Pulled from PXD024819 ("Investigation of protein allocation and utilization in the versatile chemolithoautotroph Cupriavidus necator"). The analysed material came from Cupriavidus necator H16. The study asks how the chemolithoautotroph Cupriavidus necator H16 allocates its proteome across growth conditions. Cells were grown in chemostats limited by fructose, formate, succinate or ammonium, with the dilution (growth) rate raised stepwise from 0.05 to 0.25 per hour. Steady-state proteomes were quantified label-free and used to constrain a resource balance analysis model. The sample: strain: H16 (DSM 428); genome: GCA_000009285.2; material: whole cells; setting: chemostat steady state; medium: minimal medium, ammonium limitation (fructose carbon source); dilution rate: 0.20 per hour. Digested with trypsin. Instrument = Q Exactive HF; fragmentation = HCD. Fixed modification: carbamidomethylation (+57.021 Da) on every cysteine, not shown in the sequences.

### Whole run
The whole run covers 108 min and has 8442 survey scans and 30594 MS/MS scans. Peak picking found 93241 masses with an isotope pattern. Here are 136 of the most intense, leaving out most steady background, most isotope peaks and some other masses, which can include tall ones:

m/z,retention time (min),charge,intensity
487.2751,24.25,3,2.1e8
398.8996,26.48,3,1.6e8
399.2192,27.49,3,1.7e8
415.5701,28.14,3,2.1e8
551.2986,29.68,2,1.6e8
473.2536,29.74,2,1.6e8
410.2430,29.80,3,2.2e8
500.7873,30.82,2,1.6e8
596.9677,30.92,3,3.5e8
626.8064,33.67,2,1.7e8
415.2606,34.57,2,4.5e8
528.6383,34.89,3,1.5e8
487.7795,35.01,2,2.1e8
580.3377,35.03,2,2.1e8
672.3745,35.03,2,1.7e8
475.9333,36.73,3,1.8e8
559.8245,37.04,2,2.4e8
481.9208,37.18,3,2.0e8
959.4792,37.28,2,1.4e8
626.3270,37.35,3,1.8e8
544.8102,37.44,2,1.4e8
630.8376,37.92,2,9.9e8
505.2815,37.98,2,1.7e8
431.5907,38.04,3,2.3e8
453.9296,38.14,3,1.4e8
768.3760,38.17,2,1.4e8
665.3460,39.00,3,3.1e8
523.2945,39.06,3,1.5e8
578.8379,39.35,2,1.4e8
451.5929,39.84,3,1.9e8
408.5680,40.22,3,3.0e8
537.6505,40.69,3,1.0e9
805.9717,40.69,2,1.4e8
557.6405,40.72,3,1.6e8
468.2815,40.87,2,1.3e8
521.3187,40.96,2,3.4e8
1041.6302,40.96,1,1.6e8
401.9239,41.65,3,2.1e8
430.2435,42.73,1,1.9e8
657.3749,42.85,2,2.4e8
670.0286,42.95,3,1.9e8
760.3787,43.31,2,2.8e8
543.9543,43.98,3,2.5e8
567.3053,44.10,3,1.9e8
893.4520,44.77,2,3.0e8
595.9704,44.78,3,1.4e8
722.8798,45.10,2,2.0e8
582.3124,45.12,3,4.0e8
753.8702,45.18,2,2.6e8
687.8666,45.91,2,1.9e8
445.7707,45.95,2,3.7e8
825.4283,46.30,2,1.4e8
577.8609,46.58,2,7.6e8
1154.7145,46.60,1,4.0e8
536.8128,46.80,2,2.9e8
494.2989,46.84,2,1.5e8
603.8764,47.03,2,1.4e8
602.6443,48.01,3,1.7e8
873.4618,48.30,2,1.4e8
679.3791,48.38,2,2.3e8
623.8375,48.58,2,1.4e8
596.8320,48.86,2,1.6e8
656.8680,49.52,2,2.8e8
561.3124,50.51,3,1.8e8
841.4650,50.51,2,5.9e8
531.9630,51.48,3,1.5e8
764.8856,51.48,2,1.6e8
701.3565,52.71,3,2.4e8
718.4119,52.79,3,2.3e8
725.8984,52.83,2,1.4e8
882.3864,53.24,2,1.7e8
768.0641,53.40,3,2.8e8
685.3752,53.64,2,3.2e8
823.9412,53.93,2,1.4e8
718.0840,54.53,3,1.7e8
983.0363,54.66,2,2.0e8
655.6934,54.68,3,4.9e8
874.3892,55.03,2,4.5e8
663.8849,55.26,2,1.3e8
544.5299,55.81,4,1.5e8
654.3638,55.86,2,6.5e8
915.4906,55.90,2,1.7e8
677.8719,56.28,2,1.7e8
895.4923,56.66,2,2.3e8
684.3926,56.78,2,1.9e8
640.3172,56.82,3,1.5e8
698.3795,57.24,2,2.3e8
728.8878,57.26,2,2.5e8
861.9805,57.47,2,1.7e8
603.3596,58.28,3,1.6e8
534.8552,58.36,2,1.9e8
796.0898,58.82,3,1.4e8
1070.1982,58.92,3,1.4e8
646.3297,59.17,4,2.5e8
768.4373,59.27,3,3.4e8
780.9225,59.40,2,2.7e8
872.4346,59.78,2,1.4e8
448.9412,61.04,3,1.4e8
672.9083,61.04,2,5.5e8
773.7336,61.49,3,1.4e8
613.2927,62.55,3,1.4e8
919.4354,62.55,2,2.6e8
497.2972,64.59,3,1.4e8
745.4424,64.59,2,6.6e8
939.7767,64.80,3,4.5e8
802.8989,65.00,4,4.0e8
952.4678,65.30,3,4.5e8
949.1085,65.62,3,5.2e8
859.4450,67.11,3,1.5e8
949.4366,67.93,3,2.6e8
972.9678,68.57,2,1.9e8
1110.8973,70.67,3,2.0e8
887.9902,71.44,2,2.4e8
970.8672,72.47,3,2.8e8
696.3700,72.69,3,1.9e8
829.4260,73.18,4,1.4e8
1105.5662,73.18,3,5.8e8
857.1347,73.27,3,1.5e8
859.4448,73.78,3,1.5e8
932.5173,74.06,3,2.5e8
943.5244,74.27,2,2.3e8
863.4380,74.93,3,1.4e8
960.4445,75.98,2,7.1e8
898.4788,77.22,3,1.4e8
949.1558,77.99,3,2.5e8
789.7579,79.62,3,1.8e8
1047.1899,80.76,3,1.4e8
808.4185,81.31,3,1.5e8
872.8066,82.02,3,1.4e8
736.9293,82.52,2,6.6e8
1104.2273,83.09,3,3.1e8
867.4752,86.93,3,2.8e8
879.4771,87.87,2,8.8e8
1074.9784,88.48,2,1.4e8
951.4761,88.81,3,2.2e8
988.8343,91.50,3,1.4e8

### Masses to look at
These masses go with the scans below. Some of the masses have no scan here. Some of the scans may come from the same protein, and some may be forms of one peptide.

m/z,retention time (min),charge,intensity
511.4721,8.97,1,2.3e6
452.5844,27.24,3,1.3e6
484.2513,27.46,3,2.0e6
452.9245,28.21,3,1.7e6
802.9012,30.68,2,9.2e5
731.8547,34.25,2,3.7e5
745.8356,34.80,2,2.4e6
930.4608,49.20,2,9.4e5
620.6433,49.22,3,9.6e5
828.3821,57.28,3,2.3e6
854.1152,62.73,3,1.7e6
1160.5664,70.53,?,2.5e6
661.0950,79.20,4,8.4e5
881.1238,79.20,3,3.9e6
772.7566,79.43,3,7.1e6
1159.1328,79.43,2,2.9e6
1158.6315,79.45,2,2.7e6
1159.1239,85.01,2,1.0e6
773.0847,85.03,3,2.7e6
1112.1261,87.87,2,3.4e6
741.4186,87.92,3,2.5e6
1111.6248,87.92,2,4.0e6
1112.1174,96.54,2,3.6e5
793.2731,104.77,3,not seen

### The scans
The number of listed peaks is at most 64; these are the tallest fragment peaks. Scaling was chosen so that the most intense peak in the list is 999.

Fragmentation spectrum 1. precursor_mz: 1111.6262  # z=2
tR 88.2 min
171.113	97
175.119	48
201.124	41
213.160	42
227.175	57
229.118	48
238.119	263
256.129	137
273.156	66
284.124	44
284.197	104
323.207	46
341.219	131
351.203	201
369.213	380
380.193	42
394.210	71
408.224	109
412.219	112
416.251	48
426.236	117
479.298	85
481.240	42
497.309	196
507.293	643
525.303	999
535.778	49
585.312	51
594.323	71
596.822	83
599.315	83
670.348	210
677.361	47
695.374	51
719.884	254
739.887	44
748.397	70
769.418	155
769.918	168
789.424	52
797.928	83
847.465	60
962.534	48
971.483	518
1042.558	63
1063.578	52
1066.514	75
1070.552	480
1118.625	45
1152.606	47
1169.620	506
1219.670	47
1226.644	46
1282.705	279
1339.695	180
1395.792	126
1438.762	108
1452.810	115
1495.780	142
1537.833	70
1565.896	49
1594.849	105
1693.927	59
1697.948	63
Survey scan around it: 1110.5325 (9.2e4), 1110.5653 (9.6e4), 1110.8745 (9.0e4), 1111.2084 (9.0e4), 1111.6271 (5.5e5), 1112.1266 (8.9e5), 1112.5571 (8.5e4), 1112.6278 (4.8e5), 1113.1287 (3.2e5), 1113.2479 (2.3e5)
Top candidate: GVPGTIPPNATLTFEVVLLGIGG [90%]
Protein: Peptidyl-prolyl cis-trans isomerase (H16_B2178, Q0JZ64)
Assigned peaks: internal-PGT-H2O = 238.119 | internal-PGT = 256.129 | internal-LLG = 284.197 | internal-LGIG = 341.219 | internal-PGTI = 369.213 | internal-PPNA = 380.193 | b5-H2O = 394.210 | b5 = 412.219 | y5 = 416.251 | internal-PPNAT = 481.240 | a6 = 497.309 | b6-H2O = 507.293 | b6 = 525.303 | internal-PPNATL = 594.323 | b12 = 1118.625 | b13 = 1219.670 | b15 = 1495.780 | b16 = 1594.849 | b17 = 1693.927 | y17 = 1697.948

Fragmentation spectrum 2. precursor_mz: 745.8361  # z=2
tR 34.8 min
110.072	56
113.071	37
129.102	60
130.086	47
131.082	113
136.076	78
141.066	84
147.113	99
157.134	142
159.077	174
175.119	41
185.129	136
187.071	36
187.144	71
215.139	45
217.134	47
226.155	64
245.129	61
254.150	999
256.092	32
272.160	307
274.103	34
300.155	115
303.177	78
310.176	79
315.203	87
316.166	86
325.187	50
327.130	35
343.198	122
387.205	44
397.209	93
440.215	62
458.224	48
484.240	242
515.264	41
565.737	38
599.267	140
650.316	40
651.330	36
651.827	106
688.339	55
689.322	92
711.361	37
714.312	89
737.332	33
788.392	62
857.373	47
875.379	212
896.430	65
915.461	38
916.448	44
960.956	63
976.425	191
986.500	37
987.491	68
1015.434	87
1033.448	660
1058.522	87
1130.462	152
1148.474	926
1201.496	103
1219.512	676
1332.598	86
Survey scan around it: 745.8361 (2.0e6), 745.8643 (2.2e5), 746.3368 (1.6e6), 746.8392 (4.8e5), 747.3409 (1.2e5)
Top candidate: GTLADGTEFDSSYK [99%]
Protein: Peptidyl-prolyl cis-trans isomerase (H16_B2178, Q0JZ64)
Assigned peaks: y1-H2O = 129.102 | y1-NH3 = 130.086 | a2 = 131.082 | immonium Y = 136.076 | b2-H2O = 141.066 | y1 = 147.113 | internal-LA-CO = 157.134 | b2 = 159.077 | internal-LA = 185.129 | internal-AD = 187.071 | internal-TL-CO = 187.144 | internal-TL = 215.139 | b3-H2O = 254.150 | internal-DGT-H2O = 256.092 | b3 = 272.160 | internal-DGT = 274.103 | internal-LAD = 300.155 | y2 = 310.176 | a4 = 315.203 | b4-H2O = 325.187 | b4 = 343.198 | y3 = 397.209 | b5-H2O = 440.215 | b5 = 458.224 | y4 = 484.240 | y10-H2O^2+ = 565.737 | y5 = 599.267 | y7-H2O = 857.373 | y7 = 875.379 | y8 = 976.425 | y9-H2O = 1015.434 | y9 = 1033.448 | y10-H2O = 1130.462 | y10 = 1148.474 | y11-H2O = 1201.496 | y11 = 1219.512 | y12 = 1332.598

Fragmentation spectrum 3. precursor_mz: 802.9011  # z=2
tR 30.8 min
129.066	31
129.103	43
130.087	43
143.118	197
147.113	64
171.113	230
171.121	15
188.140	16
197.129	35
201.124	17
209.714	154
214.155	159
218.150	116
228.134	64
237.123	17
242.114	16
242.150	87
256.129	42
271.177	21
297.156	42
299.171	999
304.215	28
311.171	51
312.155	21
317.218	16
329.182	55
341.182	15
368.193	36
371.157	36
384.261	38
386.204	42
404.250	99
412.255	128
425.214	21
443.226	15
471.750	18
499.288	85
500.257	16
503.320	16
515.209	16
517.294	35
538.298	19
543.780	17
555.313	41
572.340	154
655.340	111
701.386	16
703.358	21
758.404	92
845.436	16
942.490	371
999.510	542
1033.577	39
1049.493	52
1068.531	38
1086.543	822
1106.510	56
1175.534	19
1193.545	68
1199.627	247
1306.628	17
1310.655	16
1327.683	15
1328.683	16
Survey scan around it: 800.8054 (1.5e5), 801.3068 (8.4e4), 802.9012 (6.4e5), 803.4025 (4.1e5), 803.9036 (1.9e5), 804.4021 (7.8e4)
Top candidate: LNAIWM(+15.99)TQNERGR [30%]; else something unlisted [70%]
Protein: MFS transporter (H16_A0070, Q0KFJ9), if the peptide is right
Assigned peaks: b2 = 228.134 | a3 = 271.177 | b3 = 299.171 | a4 = 384.261 | b4 = 412.255 | y4-NH3 = 500.257 | y9-H2O = 1175.534 | y9 = 1193.545 | y10 = 1306.628

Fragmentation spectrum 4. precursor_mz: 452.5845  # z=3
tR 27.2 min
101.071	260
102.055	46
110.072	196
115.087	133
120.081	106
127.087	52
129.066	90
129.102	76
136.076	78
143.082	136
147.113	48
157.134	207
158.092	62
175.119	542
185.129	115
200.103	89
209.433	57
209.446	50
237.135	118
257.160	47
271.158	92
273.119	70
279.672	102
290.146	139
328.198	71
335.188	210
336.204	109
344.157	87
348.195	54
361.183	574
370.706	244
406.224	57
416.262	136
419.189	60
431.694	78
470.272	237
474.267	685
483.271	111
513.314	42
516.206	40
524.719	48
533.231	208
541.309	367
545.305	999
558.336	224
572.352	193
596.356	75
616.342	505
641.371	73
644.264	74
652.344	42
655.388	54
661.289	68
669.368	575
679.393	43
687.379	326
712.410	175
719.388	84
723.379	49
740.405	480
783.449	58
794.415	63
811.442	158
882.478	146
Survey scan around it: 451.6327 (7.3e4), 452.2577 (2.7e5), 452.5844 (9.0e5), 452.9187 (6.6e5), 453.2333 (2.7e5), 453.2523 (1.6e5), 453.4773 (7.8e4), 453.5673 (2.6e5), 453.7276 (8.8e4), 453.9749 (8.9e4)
Top candidate: ARLEAQAAALADR [99%]
Protein: DNA-binding protein (kfrA1, Q7WXL9)
Assigned peaks: immonium Q = 101.071 | immonium E = 102.055 | internal-AA-CO = 115.087 | internal-AA = 143.082 | internal-AL-CO = 157.134 | y1-NH3 = 158.092 | y1 = 175.119 | internal-AL = 185.129 | internal-AQ = 200.103 | b5^2+ = 271.158 | y2-NH3 = 273.119 | y2 = 290.146 | b6^2+ = 335.188 | y3-NH3 = 344.157 | y3 = 361.183 | b7^2+ = 370.706 | b8^2+ = 406.224 | b4 = 470.272 | y4 = 474.267 | a5 = 513.314 | b5 = 541.309 | y5 = 545.305 | y6 = 616.342 | a6 = 641.371 | b6-NH3 = 652.344 | b6 = 669.368 | y7 = 687.379 | a7 = 712.410 | b7-NH3 = 723.379 | b7 = 740.405 | a8 = 783.449 | b8-NH3 = 794.415 | b8 = 811.442 | b9 = 882.478
Further peaks fit a co-eluting peptide: VHVFLTQNEDR, charge 3, m/z 453.23; its peaks: b2 = 237.135 | b3 = 336.204 | y3 = 419.189 | b4 = 483.271 | y4 = 533.231 | b5 = 596.356 | y5 = 661.289

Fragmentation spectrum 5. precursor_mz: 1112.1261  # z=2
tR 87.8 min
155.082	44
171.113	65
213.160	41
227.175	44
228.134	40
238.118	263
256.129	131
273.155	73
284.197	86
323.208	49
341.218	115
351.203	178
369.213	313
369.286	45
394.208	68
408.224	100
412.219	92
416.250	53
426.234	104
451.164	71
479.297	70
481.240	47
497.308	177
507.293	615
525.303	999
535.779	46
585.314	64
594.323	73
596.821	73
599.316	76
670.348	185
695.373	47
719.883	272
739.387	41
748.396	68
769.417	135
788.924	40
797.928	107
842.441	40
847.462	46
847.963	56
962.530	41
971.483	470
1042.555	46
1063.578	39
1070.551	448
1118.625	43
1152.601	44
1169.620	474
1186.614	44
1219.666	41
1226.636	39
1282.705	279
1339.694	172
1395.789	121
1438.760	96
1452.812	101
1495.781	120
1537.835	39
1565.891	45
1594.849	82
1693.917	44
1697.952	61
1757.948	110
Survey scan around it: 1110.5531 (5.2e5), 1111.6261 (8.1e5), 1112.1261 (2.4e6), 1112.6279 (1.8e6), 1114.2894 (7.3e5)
Top candidate: GVPGTIPPNATLTFEVVLLGIGG via the M+1 peak [90%]
Protein: Peptidyl-prolyl cis-trans isomerase (H16_B2178, Q0JZ64)
Assigned peaks: y3-H2O = 228.134 | internal-PGT-H2O = 238.118 | internal-PGT = 256.129 | internal-LLG = 284.197 | internal-LGIG = 341.218 | internal-PGTI = 369.213 | b5-H2O = 394.208 | b5 = 412.219 | y5 = 416.250 | internal-PPNAT = 481.240 | a6 = 497.308 | b6-H2O = 507.293 | b6 = 525.303 | internal-PPNATL = 594.323 | b12 = 1118.625 | b13 = 1219.666 | b15 = 1495.781 | b16 = 1594.849 | b17 = 1693.917 | y17 = 1697.952

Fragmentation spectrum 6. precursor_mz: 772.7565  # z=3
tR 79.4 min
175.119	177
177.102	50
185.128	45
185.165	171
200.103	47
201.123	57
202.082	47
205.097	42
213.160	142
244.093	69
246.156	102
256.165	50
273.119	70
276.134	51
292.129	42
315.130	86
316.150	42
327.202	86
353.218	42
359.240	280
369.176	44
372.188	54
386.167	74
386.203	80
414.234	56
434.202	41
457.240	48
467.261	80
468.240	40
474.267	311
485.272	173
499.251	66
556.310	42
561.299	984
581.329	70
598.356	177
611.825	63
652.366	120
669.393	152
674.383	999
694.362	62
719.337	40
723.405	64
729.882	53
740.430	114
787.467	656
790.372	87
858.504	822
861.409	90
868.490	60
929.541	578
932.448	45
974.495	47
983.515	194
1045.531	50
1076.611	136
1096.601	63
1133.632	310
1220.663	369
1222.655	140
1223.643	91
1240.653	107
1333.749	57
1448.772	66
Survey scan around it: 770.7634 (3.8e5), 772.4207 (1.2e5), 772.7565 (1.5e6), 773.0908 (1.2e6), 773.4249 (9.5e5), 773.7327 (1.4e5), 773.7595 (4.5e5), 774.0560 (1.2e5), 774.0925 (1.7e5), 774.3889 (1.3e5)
Top candidate: VLNSALAAQDLSGFAALLSDIAR [99%]
Protein: Uncharacterized protein (H16_A1355, Q0KBX8)
Assigned peaks: y1 = 175.119 | internal-GF-CO = 177.102 | internal-AL = 185.128 | a2 = 185.165 | internal-AQ = 200.103 | internal-LS = 201.123 | internal-NS = 202.082 | internal-GF = 205.097 | b2 = 213.160 | internal-QD = 244.093 | y2 = 246.156 | internal-ALA = 256.165 | internal-NSA = 273.119 | internal-GFA = 276.134 | internal-SGF = 292.129 | internal-AQD = 315.130 | internal-DLS = 316.150 | b3 = 327.202 | y3 = 359.240 | internal-AAQD = 386.167 | internal-LNSA = 386.203 | b4 = 414.234 | y4-NH3 = 457.240 | b5-H2O = 467.261 | y4 = 474.267 | b5 = 485.272 | y5 = 561.299 | b6-NH3 = 581.329 | b6 = 598.356 | b7-NH3 = 652.366 | b7 = 669.393 | y6 = 674.383 | b8-NH3 = 723.405 | b8 = 740.430 | y7 = 787.467 | y8 = 858.504 | b9 = 868.490 | y9 = 929.541 | b10 = 983.515 | y10 = 1076.611 | b11 = 1096.601 | y11 = 1133.632 | y12 = 1220.663 | b13 = 1240.653 | y13 = 1333.749 | y14 = 1448.772

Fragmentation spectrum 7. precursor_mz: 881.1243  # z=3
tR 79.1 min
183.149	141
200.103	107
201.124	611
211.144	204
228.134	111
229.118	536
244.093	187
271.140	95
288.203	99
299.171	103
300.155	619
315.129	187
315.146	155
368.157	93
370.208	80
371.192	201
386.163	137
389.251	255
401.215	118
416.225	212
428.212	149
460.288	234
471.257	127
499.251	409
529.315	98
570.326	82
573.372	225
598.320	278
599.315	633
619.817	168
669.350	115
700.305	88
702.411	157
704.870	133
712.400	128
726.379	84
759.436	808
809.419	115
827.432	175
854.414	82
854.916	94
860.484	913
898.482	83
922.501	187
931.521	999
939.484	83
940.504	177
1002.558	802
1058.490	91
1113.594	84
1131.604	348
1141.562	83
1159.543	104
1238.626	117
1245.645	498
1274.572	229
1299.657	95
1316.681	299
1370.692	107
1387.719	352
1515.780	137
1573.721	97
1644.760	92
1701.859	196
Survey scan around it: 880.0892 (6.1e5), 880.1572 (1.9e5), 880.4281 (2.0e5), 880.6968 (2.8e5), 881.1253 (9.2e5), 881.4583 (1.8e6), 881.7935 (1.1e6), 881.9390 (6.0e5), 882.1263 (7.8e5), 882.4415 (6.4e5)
Top candidate: DIAAGAVQTIWQAANEAATGELATLR [99%]
Protein: DNA-binding protein (kfrA1, Q7WXL9)
Assigned peaks: internal-QA = 200.103 | a2 = 201.124 | internal-VQ = 228.134 | b2 = 229.118 | internal-NE = 244.093 | internal-QAA = 271.140 | y2 = 288.203 | internal-AVQ = 299.171 | b3 = 300.155 | internal-ANE = 315.129 | internal-WQ = 315.146 | b4 = 371.192 | y3 = 389.251 | internal-TIW = 401.215 | b5 = 428.212 | y4 = 460.288 | a6 = 471.257 | b6 = 499.251 | a7 = 570.326 | y5 = 573.372 | b7 = 598.320 | y6 = 702.411 | b8 = 726.379 | y7 = 759.436 | b9-H2O = 809.419 | b9 = 827.432 | y8 = 860.484 | b10-H2O = 922.501 | y9 = 931.521 | b10 = 940.504 | y10 = 1002.558 | y11-H2O = 1113.594 | y11 = 1131.604 | y12 = 1245.645 | y13-NH3 = 1299.657 | y13 = 1316.681 | y14-NH3 = 1370.692 | y14 = 1387.719 | y15 = 1515.780 | y16 = 1701.859

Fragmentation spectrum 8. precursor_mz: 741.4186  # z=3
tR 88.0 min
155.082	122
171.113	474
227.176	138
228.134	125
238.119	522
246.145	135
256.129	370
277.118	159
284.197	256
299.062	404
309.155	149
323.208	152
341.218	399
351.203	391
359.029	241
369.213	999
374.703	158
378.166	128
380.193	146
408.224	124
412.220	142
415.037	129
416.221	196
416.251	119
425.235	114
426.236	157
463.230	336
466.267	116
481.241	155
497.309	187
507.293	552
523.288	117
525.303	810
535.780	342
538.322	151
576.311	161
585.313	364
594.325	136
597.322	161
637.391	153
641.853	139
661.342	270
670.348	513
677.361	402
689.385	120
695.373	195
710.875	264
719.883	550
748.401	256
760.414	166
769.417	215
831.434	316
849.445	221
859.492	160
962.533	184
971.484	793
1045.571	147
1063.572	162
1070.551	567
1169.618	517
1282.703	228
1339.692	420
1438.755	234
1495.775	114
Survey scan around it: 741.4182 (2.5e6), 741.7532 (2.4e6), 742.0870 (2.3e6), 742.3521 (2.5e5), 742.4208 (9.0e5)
Same neutral mass as scan 1, in a different charge state and at about the same time. The peaks in common include that scan's b5, b6, b15 and y5.
Top candidate: GVPGTIPPNATLTFEVVLLGIGG [60%]; else something unlisted [40%]
Protein: Peptidyl-prolyl cis-trans isomerase (H16_B2178, Q0JZ64), if the peptide is right
Assigned peaks: y3-H2O = 228.134 | y3 = 246.145 | b5 = 412.220 | y5 = 416.251 | a6 = 497.309 | b6-H2O = 507.293 | b6 = 525.303 | y21^3+ = 689.385 | b15 = 1495.775

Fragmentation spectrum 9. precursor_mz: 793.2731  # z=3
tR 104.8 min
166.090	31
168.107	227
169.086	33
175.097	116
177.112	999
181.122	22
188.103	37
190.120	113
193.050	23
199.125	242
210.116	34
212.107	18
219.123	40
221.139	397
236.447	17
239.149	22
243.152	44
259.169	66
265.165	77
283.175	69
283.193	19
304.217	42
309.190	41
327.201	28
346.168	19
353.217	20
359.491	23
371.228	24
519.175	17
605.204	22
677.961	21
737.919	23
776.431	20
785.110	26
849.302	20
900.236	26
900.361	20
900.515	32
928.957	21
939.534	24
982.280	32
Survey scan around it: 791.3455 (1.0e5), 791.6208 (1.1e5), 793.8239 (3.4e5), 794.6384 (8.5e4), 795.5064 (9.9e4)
Top candidate: none found

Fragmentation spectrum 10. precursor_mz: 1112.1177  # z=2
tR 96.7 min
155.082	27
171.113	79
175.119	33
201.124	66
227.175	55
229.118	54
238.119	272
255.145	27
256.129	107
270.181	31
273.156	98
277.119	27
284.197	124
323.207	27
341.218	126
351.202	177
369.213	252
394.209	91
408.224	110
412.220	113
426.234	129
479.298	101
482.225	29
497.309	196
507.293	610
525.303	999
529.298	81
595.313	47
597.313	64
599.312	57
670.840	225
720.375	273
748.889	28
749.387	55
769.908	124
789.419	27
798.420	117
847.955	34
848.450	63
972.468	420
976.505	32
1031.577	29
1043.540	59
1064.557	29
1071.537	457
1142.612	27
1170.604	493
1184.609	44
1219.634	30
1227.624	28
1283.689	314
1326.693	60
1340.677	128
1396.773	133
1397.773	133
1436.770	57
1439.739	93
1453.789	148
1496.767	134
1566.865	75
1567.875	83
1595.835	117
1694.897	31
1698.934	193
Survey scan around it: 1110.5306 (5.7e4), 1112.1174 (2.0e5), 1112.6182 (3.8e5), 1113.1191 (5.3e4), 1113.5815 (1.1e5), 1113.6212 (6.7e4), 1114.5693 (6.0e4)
Against scan 1, the neutral mass is about 0.98 Da heavier. Shared peaks include that scan's b5 and b6. Shifted by that mass: that scan's b15 to 1496.767, b16 to 1595.835, b17 to 1694.897, y17 to 1698.934.
Top candidate: GVPGTIPPN(+0.98)ATLTFEVVLLGIGG [50%]; else something unlisted [50%]
Protein: Peptidyl-prolyl cis-trans isomerase (H16_B2178, Q0JZ64), if the peptide is right
Assigned peaks: internal-PGT-H2O = 238.119 | internal-PGT = 256.129 | internal-LLG = 284.197 | internal-LGIG = 341.218 | internal-PGTI = 369.213 | b5-H2O = 394.209 | b5 = 412.220 | internal-PPN(+0.98)AT = 482.225 | a6 = 497.309 | b6-H2O = 507.293 | b6 = 525.303 | internal-PPN(+0.98)ATL = 595.313 | b15 = 1496.767 | b16 = 1595.835 | b17 = 1694.897 | y17 = 1698.934

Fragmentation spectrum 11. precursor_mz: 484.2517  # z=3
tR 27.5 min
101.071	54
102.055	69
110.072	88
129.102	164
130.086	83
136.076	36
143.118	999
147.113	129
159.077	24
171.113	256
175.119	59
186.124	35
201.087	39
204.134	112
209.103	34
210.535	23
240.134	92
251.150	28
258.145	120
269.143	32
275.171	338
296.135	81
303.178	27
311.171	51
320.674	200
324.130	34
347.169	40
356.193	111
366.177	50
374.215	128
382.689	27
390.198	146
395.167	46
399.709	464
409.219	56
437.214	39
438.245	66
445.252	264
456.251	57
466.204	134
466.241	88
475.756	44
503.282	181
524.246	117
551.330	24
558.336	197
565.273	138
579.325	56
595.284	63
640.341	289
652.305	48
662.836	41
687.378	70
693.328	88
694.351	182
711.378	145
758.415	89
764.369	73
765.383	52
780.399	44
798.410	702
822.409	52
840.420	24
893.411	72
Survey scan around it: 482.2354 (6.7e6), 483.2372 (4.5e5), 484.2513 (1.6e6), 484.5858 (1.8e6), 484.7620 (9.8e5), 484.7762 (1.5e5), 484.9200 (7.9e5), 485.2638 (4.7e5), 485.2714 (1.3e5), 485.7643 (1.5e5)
Top candidate: DAHAAVQAELAAQR [99%]
Protein: DNA-binding protein (kfrA1, Q7WXL9)
Assigned peaks: immonium Q = 101.071 | immonium E = 102.055 | immonium H = 110.072 | a2 = 159.077 | y1 = 175.119 | a3 = 296.135 | y2 = 303.178 | b3 = 324.130 | b7^2+ = 347.169 | y3 = 374.215 | b8^2+ = 382.689 | b4 = 395.167 | y4 = 445.252 | b5 = 466.204 | y5 = 558.336 | b6 = 565.273 | y6 = 687.378 | b7 = 693.328 | y7 = 758.415 | b8 = 764.369 | b9 = 893.411

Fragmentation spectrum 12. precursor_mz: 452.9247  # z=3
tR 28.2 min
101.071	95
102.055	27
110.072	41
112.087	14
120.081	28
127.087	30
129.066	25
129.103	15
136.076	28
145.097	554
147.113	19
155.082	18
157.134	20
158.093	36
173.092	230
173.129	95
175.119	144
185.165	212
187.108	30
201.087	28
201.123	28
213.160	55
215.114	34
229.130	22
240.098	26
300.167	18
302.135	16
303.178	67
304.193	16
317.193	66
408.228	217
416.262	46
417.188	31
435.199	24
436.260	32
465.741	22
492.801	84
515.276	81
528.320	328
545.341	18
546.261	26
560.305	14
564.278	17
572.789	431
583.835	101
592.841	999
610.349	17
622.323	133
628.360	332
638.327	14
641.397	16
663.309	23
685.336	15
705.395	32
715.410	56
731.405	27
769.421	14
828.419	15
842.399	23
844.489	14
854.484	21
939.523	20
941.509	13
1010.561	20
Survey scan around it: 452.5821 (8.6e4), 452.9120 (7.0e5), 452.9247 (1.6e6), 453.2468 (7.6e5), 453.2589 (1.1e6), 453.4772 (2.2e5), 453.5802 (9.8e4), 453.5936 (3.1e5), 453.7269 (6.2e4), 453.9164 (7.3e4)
Top candidate: TAEALRGELVAAR [99%]
Protein: DNA-binding protein (kfrA1, Q7WXL9)
Assigned peaks: immonium E = 102.055 | immonium R-NH3 = 112.087 | a2 = 145.097 | b2-H2O = 155.082 | y1-NH3 = 158.093 | b2 = 173.092 | y1 = 175.119 | internal-LV-CO = 185.165 | internal-AE = 201.087 | internal-LV = 213.160 | y2-NH3 = 229.130 | y3-NH3 = 300.167 | b3 = 302.135 | y3 = 317.193 | y4 = 416.262 | y8^2+ = 436.260 | y9^2+ = 492.801 | y10^2+ = 528.320 | y11-H2O^2+ = 583.835 | y11^2+ = 592.841 | y12^2+ = 628.360 | y7 = 715.410 | b8 = 828.419 | y8-NH3 = 854.484 | b9 = 941.509

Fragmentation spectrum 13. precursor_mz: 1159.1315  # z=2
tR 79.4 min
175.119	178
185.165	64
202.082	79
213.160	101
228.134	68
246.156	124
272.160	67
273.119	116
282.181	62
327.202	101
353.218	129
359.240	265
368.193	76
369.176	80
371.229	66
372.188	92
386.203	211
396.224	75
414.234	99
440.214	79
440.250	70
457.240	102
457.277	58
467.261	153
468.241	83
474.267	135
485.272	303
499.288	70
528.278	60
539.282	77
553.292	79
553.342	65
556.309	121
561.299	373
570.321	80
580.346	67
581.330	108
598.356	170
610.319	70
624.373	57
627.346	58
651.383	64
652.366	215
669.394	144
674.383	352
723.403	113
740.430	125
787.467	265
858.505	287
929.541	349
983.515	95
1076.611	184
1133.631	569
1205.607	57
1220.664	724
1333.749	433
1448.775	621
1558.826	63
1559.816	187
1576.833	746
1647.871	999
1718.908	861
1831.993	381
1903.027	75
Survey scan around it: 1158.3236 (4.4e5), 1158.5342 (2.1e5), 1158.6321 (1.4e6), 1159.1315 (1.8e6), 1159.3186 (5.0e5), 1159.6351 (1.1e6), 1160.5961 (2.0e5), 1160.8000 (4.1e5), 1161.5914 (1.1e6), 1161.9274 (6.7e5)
Top candidate: VLNSALAAQDLSGFAALLSDIAR via the M+1 peak [99%]
Protein: Uncharacterized protein (H16_A1355, Q0KBX8)
Assigned peaks: y1 = 175.119 | a2 = 185.165 | internal-NS = 202.082 | b2 = 213.160 | internal-LN = 228.134 | y2 = 246.156 | internal-SAL = 272.160 | internal-NSA = 273.119 | b3 = 327.202 | y3 = 359.240 | internal-LNSA = 386.203 | b4-H2O = 396.224 | b4 = 414.234 | y4-NH3 = 457.240 | a5 = 457.277 | b5-H2O = 467.261 | b5-NH3 = 468.241 | y4 = 474.267 | b5 = 485.272 | y5 = 561.299 | b6-H2O = 580.346 | b6-NH3 = 581.330 | b6 = 598.356 | b7-H2O = 651.383 | b7-NH3 = 652.366 | b7 = 669.394 | y6 = 674.383 | b8-NH3 = 723.403 | b8 = 740.430 | y7 = 787.467 | y8 = 858.505 | y9 = 929.541 | b10 = 983.515 | y10 = 1076.611 | y11 = 1133.631 | y12 = 1220.664 | y13 = 1333.749 | y14 = 1448.775 | y15-H2O = 1558.826 | y15-NH3 = 1559.816 | y15 = 1576.833 | y16 = 1647.871 | y17 = 1718.908 | y18 = 1831.993 | y19 = 1903.027

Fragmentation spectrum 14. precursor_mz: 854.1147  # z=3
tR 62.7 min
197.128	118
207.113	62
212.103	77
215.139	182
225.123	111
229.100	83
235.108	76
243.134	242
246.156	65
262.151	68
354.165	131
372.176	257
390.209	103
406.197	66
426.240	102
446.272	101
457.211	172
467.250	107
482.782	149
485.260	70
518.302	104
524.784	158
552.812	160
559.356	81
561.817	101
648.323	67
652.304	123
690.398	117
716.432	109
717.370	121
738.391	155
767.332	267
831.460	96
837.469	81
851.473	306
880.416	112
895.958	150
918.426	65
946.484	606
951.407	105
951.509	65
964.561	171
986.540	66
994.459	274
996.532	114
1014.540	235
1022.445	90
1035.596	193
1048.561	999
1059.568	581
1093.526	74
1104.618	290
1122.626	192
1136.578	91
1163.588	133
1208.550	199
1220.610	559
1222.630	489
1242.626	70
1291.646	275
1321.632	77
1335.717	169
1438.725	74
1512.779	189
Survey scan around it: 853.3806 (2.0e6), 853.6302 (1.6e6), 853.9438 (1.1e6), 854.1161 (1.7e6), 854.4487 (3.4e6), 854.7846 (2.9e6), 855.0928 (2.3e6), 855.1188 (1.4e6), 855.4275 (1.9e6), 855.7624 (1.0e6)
Top candidate: VARPQADLLASFAGDPNFMLSLAR [99%]
Protein: IclR family transcriptional regulator (H16_B2545, Q0JY47)
Assigned peaks: internal-SF-CO = 207.113 | internal-PN = 212.103 | internal-SF = 235.108 | y2 = 246.156 | b8^2+ = 426.240 | y4 = 446.272 | y8-H2O^2+ = 467.250 | b9^2+ = 482.782 | b10^2+ = 518.302 | y9^2+ = 524.784 | b11-H2O^2+ = 552.812 | y5 = 559.356 | b11^2+ = 561.817 | y6 = 690.398 | b7 = 738.391 | y7 = 837.469 | b8 = 851.473 | y8 = 951.509 | b9 = 964.561 | b10 = 1035.596 | y9 = 1048.561 | b11-H2O = 1104.618 | b11 = 1122.626 | y10 = 1163.588 | y11 = 1220.610 | y23-NH3^2+ = 1222.630 | y12 = 1291.646 | y13 = 1438.725 | b15 = 1512.779

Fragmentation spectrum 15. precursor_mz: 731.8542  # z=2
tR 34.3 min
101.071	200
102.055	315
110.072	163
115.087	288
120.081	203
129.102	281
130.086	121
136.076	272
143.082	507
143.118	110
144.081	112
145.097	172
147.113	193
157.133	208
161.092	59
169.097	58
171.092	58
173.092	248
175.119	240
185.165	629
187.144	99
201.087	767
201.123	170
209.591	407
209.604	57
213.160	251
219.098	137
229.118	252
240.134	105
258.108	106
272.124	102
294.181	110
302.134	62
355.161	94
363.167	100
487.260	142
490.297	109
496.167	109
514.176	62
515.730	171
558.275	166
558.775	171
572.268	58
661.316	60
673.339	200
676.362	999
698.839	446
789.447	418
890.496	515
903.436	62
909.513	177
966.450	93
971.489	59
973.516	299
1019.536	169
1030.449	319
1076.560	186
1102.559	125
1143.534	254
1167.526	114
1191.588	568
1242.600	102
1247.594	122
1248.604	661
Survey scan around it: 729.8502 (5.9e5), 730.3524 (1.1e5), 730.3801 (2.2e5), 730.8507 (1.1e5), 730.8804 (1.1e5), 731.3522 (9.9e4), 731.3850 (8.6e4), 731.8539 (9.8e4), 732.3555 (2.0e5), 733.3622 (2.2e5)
Top candidate: none found

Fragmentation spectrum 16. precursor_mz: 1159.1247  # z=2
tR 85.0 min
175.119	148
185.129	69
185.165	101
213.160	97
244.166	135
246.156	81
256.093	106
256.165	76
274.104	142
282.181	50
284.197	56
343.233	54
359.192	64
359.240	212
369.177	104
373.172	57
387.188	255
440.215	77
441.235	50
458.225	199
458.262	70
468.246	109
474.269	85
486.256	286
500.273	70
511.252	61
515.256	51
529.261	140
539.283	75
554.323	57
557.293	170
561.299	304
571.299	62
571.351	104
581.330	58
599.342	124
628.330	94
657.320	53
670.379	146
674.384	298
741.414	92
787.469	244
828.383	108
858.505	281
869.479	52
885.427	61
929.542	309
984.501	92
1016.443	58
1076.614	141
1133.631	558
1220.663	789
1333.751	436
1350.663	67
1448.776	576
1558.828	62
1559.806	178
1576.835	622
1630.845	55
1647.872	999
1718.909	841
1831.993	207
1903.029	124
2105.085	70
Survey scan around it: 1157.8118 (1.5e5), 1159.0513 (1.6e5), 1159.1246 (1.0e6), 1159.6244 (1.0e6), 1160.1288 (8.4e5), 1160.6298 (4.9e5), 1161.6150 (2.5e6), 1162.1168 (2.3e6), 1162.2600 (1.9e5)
Against scan 6, this peptide measures about 0.99 Da heavier. Recurring here: scan 6's y7, y8, y9, y10, y11, y12, y13 and y14. Moved by the same mass: scan 6's b5 to 486.256, b6 to 599.342, b7 to 670.379, b8 to 741.414, b9 to 869.479.
Top candidate: VLN(+0.98)SALAAQDLSGFAALLSDIAR [95%]
Protein: Uncharacterized protein (H16_A1355, Q0KBX8)
Assigned peaks: y1 = 175.119 | internal-AL = 185.129 | a2 = 185.165 | b2 = 213.160 | y2 = 246.156 | internal-N(+0.98)SA-H2O = 256.093 | internal-ALA = 256.165 | internal-N(+0.98)SA = 274.104 | y3 = 359.240 | internal-DLSG = 373.172 | internal-LN(+0.98)SA = 387.188 | a5 = 458.262 | b5-H2O = 468.246 | y4 = 474.269 | b5 = 486.256 | y5 = 561.299 | b6-H2O = 581.330 | b6 = 599.342 | b7 = 670.379 | y6 = 674.384 | b8 = 741.414 | y7 = 787.469 | y8 = 858.505 | b9 = 869.479 | y9 = 929.542 | b10 = 984.501 | y10 = 1076.614 | y11 = 1133.631 | y12 = 1220.663 | y13 = 1333.751 | y14 = 1448.776 | y15-H2O = 1558.828 | y15-NH3 = 1559.806 | y15 = 1576.835 | y16-NH3 = 1630.845 | y16 = 1647.872 | y17 = 1718.909 | y18 = 1831.993 | y19 = 1903.029 | y21 = 2105.085

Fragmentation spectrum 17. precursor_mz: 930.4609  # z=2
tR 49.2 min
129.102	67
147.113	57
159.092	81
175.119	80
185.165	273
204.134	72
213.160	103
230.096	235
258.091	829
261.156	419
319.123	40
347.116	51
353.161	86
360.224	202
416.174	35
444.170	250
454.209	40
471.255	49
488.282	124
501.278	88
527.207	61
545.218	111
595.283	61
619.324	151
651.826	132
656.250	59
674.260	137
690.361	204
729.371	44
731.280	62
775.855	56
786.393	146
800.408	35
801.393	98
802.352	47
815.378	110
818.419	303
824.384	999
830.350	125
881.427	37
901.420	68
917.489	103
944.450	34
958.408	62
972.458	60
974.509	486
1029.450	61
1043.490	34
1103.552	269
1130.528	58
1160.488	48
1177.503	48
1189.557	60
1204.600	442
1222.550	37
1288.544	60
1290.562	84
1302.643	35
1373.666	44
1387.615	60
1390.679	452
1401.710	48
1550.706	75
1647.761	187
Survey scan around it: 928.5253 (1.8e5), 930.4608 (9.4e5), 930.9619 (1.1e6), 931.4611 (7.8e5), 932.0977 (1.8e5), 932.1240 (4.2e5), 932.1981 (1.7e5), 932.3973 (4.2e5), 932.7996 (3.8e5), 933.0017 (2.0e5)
Top candidate: VIPCWTEGVQAMQVGGK [99%]
Protein: Peptidyl-prolyl cis-trans isomerase (H16_B2178, Q0JZ64)
Assigned peaks: y1-H2O = 129.102 | y1 = 147.113 | immonium W = 159.092 | a2 = 185.165 | y2 = 204.134 | b2 = 213.160 | internal-PC-CO = 230.096 | internal-PC = 258.091 | y3 = 261.156 | internal-CW-CO = 319.123 | internal-CW = 347.116 | y4 = 360.224 | internal-PCW = 444.170 | y5-NH3 = 471.255 | y5 = 488.282 | internal-PCWT = 545.218 | y6 = 619.324 | internal-PCWTE = 674.260 | y7 = 690.361 | internal-PCWTEG = 731.280 | y14^2+ = 775.855 | y8-NH3 = 801.393 | y15-H2O^2+ = 815.378 | y8 = 818.419 | y15^2+ = 824.384 | y9 = 917.489 | y10 = 974.509 | y11 = 1103.552 | y12 = 1204.600 | y13 = 1390.679 | y14 = 1550.706 | y15 = 1647.761

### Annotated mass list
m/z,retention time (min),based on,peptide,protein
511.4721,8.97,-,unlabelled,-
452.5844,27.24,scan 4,ARLEAQAAALADR,kfrA1
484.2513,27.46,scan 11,DAHAAVQAELAAQR,kfrA1
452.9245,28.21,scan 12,TAEALRGELVAAR,kfrA1
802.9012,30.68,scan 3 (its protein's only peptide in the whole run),LNAIWM(+15.99)TQNERGR (only a guess),"MFS transporter (Q0KFJ9), if the peptide is right (rests on one peptide)"
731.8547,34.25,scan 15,unlabelled,-
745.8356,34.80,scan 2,GTLADGTEFDSSYK,Peptidyl-prolyl cis-trans isomerase (Q0JZ64)
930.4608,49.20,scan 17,VIPCWTEGVQAMQVGGK,Peptidyl-prolyl cis-trans isomerase (Q0JZ64)
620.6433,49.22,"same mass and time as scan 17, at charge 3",VIPCWTEGVQAMQVGGK,Peptidyl-prolyl cis-trans isomerase (Q0JZ64)
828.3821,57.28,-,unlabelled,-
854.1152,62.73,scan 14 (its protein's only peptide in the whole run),VARPQADLLASFAGDPNFMLSLAR,IclR family transcriptional regulator (Q0JY47) (rests on one peptide)
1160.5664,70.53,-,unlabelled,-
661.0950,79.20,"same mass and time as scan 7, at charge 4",DIAAGAVQTIWQAANEAATGELATLR,kfrA1
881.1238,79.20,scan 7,DIAAGAVQTIWQAANEAATGELATLR,kfrA1
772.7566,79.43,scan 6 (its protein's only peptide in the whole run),VLNSALAAQDLSGFAALLSDIAR,Uncharacterized protein (Q0KBX8) (rests on one peptide)
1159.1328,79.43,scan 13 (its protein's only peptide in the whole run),VLNSALAAQDLSGFAALLSDIAR via the M+1 peak,Uncharacterized protein (Q0KBX8) (rests on one peptide)
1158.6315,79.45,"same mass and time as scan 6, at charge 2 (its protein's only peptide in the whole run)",VLNSALAAQDLSGFAALLSDIAR,Uncharacterized protein (Q0KBX8) (rests on one peptide)
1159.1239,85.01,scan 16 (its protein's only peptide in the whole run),VLN(+0.98)SALAAQDLSGFAALLSDIAR,Uncharacterized protein (Q0KBX8) (rests on one peptide)
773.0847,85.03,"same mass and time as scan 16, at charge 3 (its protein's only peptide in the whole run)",VLN(+0.98)SALAAQDLSGFAALLSDIAR,Uncharacterized protein (Q0KBX8) (rests on one peptide)
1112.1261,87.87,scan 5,GVPGTIPPNATLTFEVVLLGIGG via the M+1 peak,Peptidyl-prolyl cis-trans isomerase (Q0JZ64)
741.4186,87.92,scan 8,GVPGTIPPNATLTFEVVLLGIGG (uncertain),"Peptidyl-prolyl cis-trans isomerase (Q0JZ64), if the peptide is right"
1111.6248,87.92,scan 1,GVPGTIPPNATLTFEVVLLGIGG,Peptidyl-prolyl cis-trans isomerase (Q0JZ64)
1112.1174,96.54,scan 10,GVPGTIPPN(+0.98)ATLTFEVVLLGIGG (uncertain),"Peptidyl-prolyl cis-trans isomerase (Q0JZ64), if the peptide is right"
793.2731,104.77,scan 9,unlabelled,-

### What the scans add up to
- Scans 1, 2, 5 and 17: 3 peptides of Peptidyl-prolyl cis-trans isomerase (H16_B2178, Q0JZ64). These scans cover residues 66-79, 91-107 and 122-144 of its 144 residues. Scans 8 and 10 may belong here too.
- Scans 4, 7, 11 and 12: 4 peptides of DNA-binding protein (kfrA1, Q7WXL9). These scans cover residues 93-118, 158-171, 244-256 and 271-283 of its 403 residues.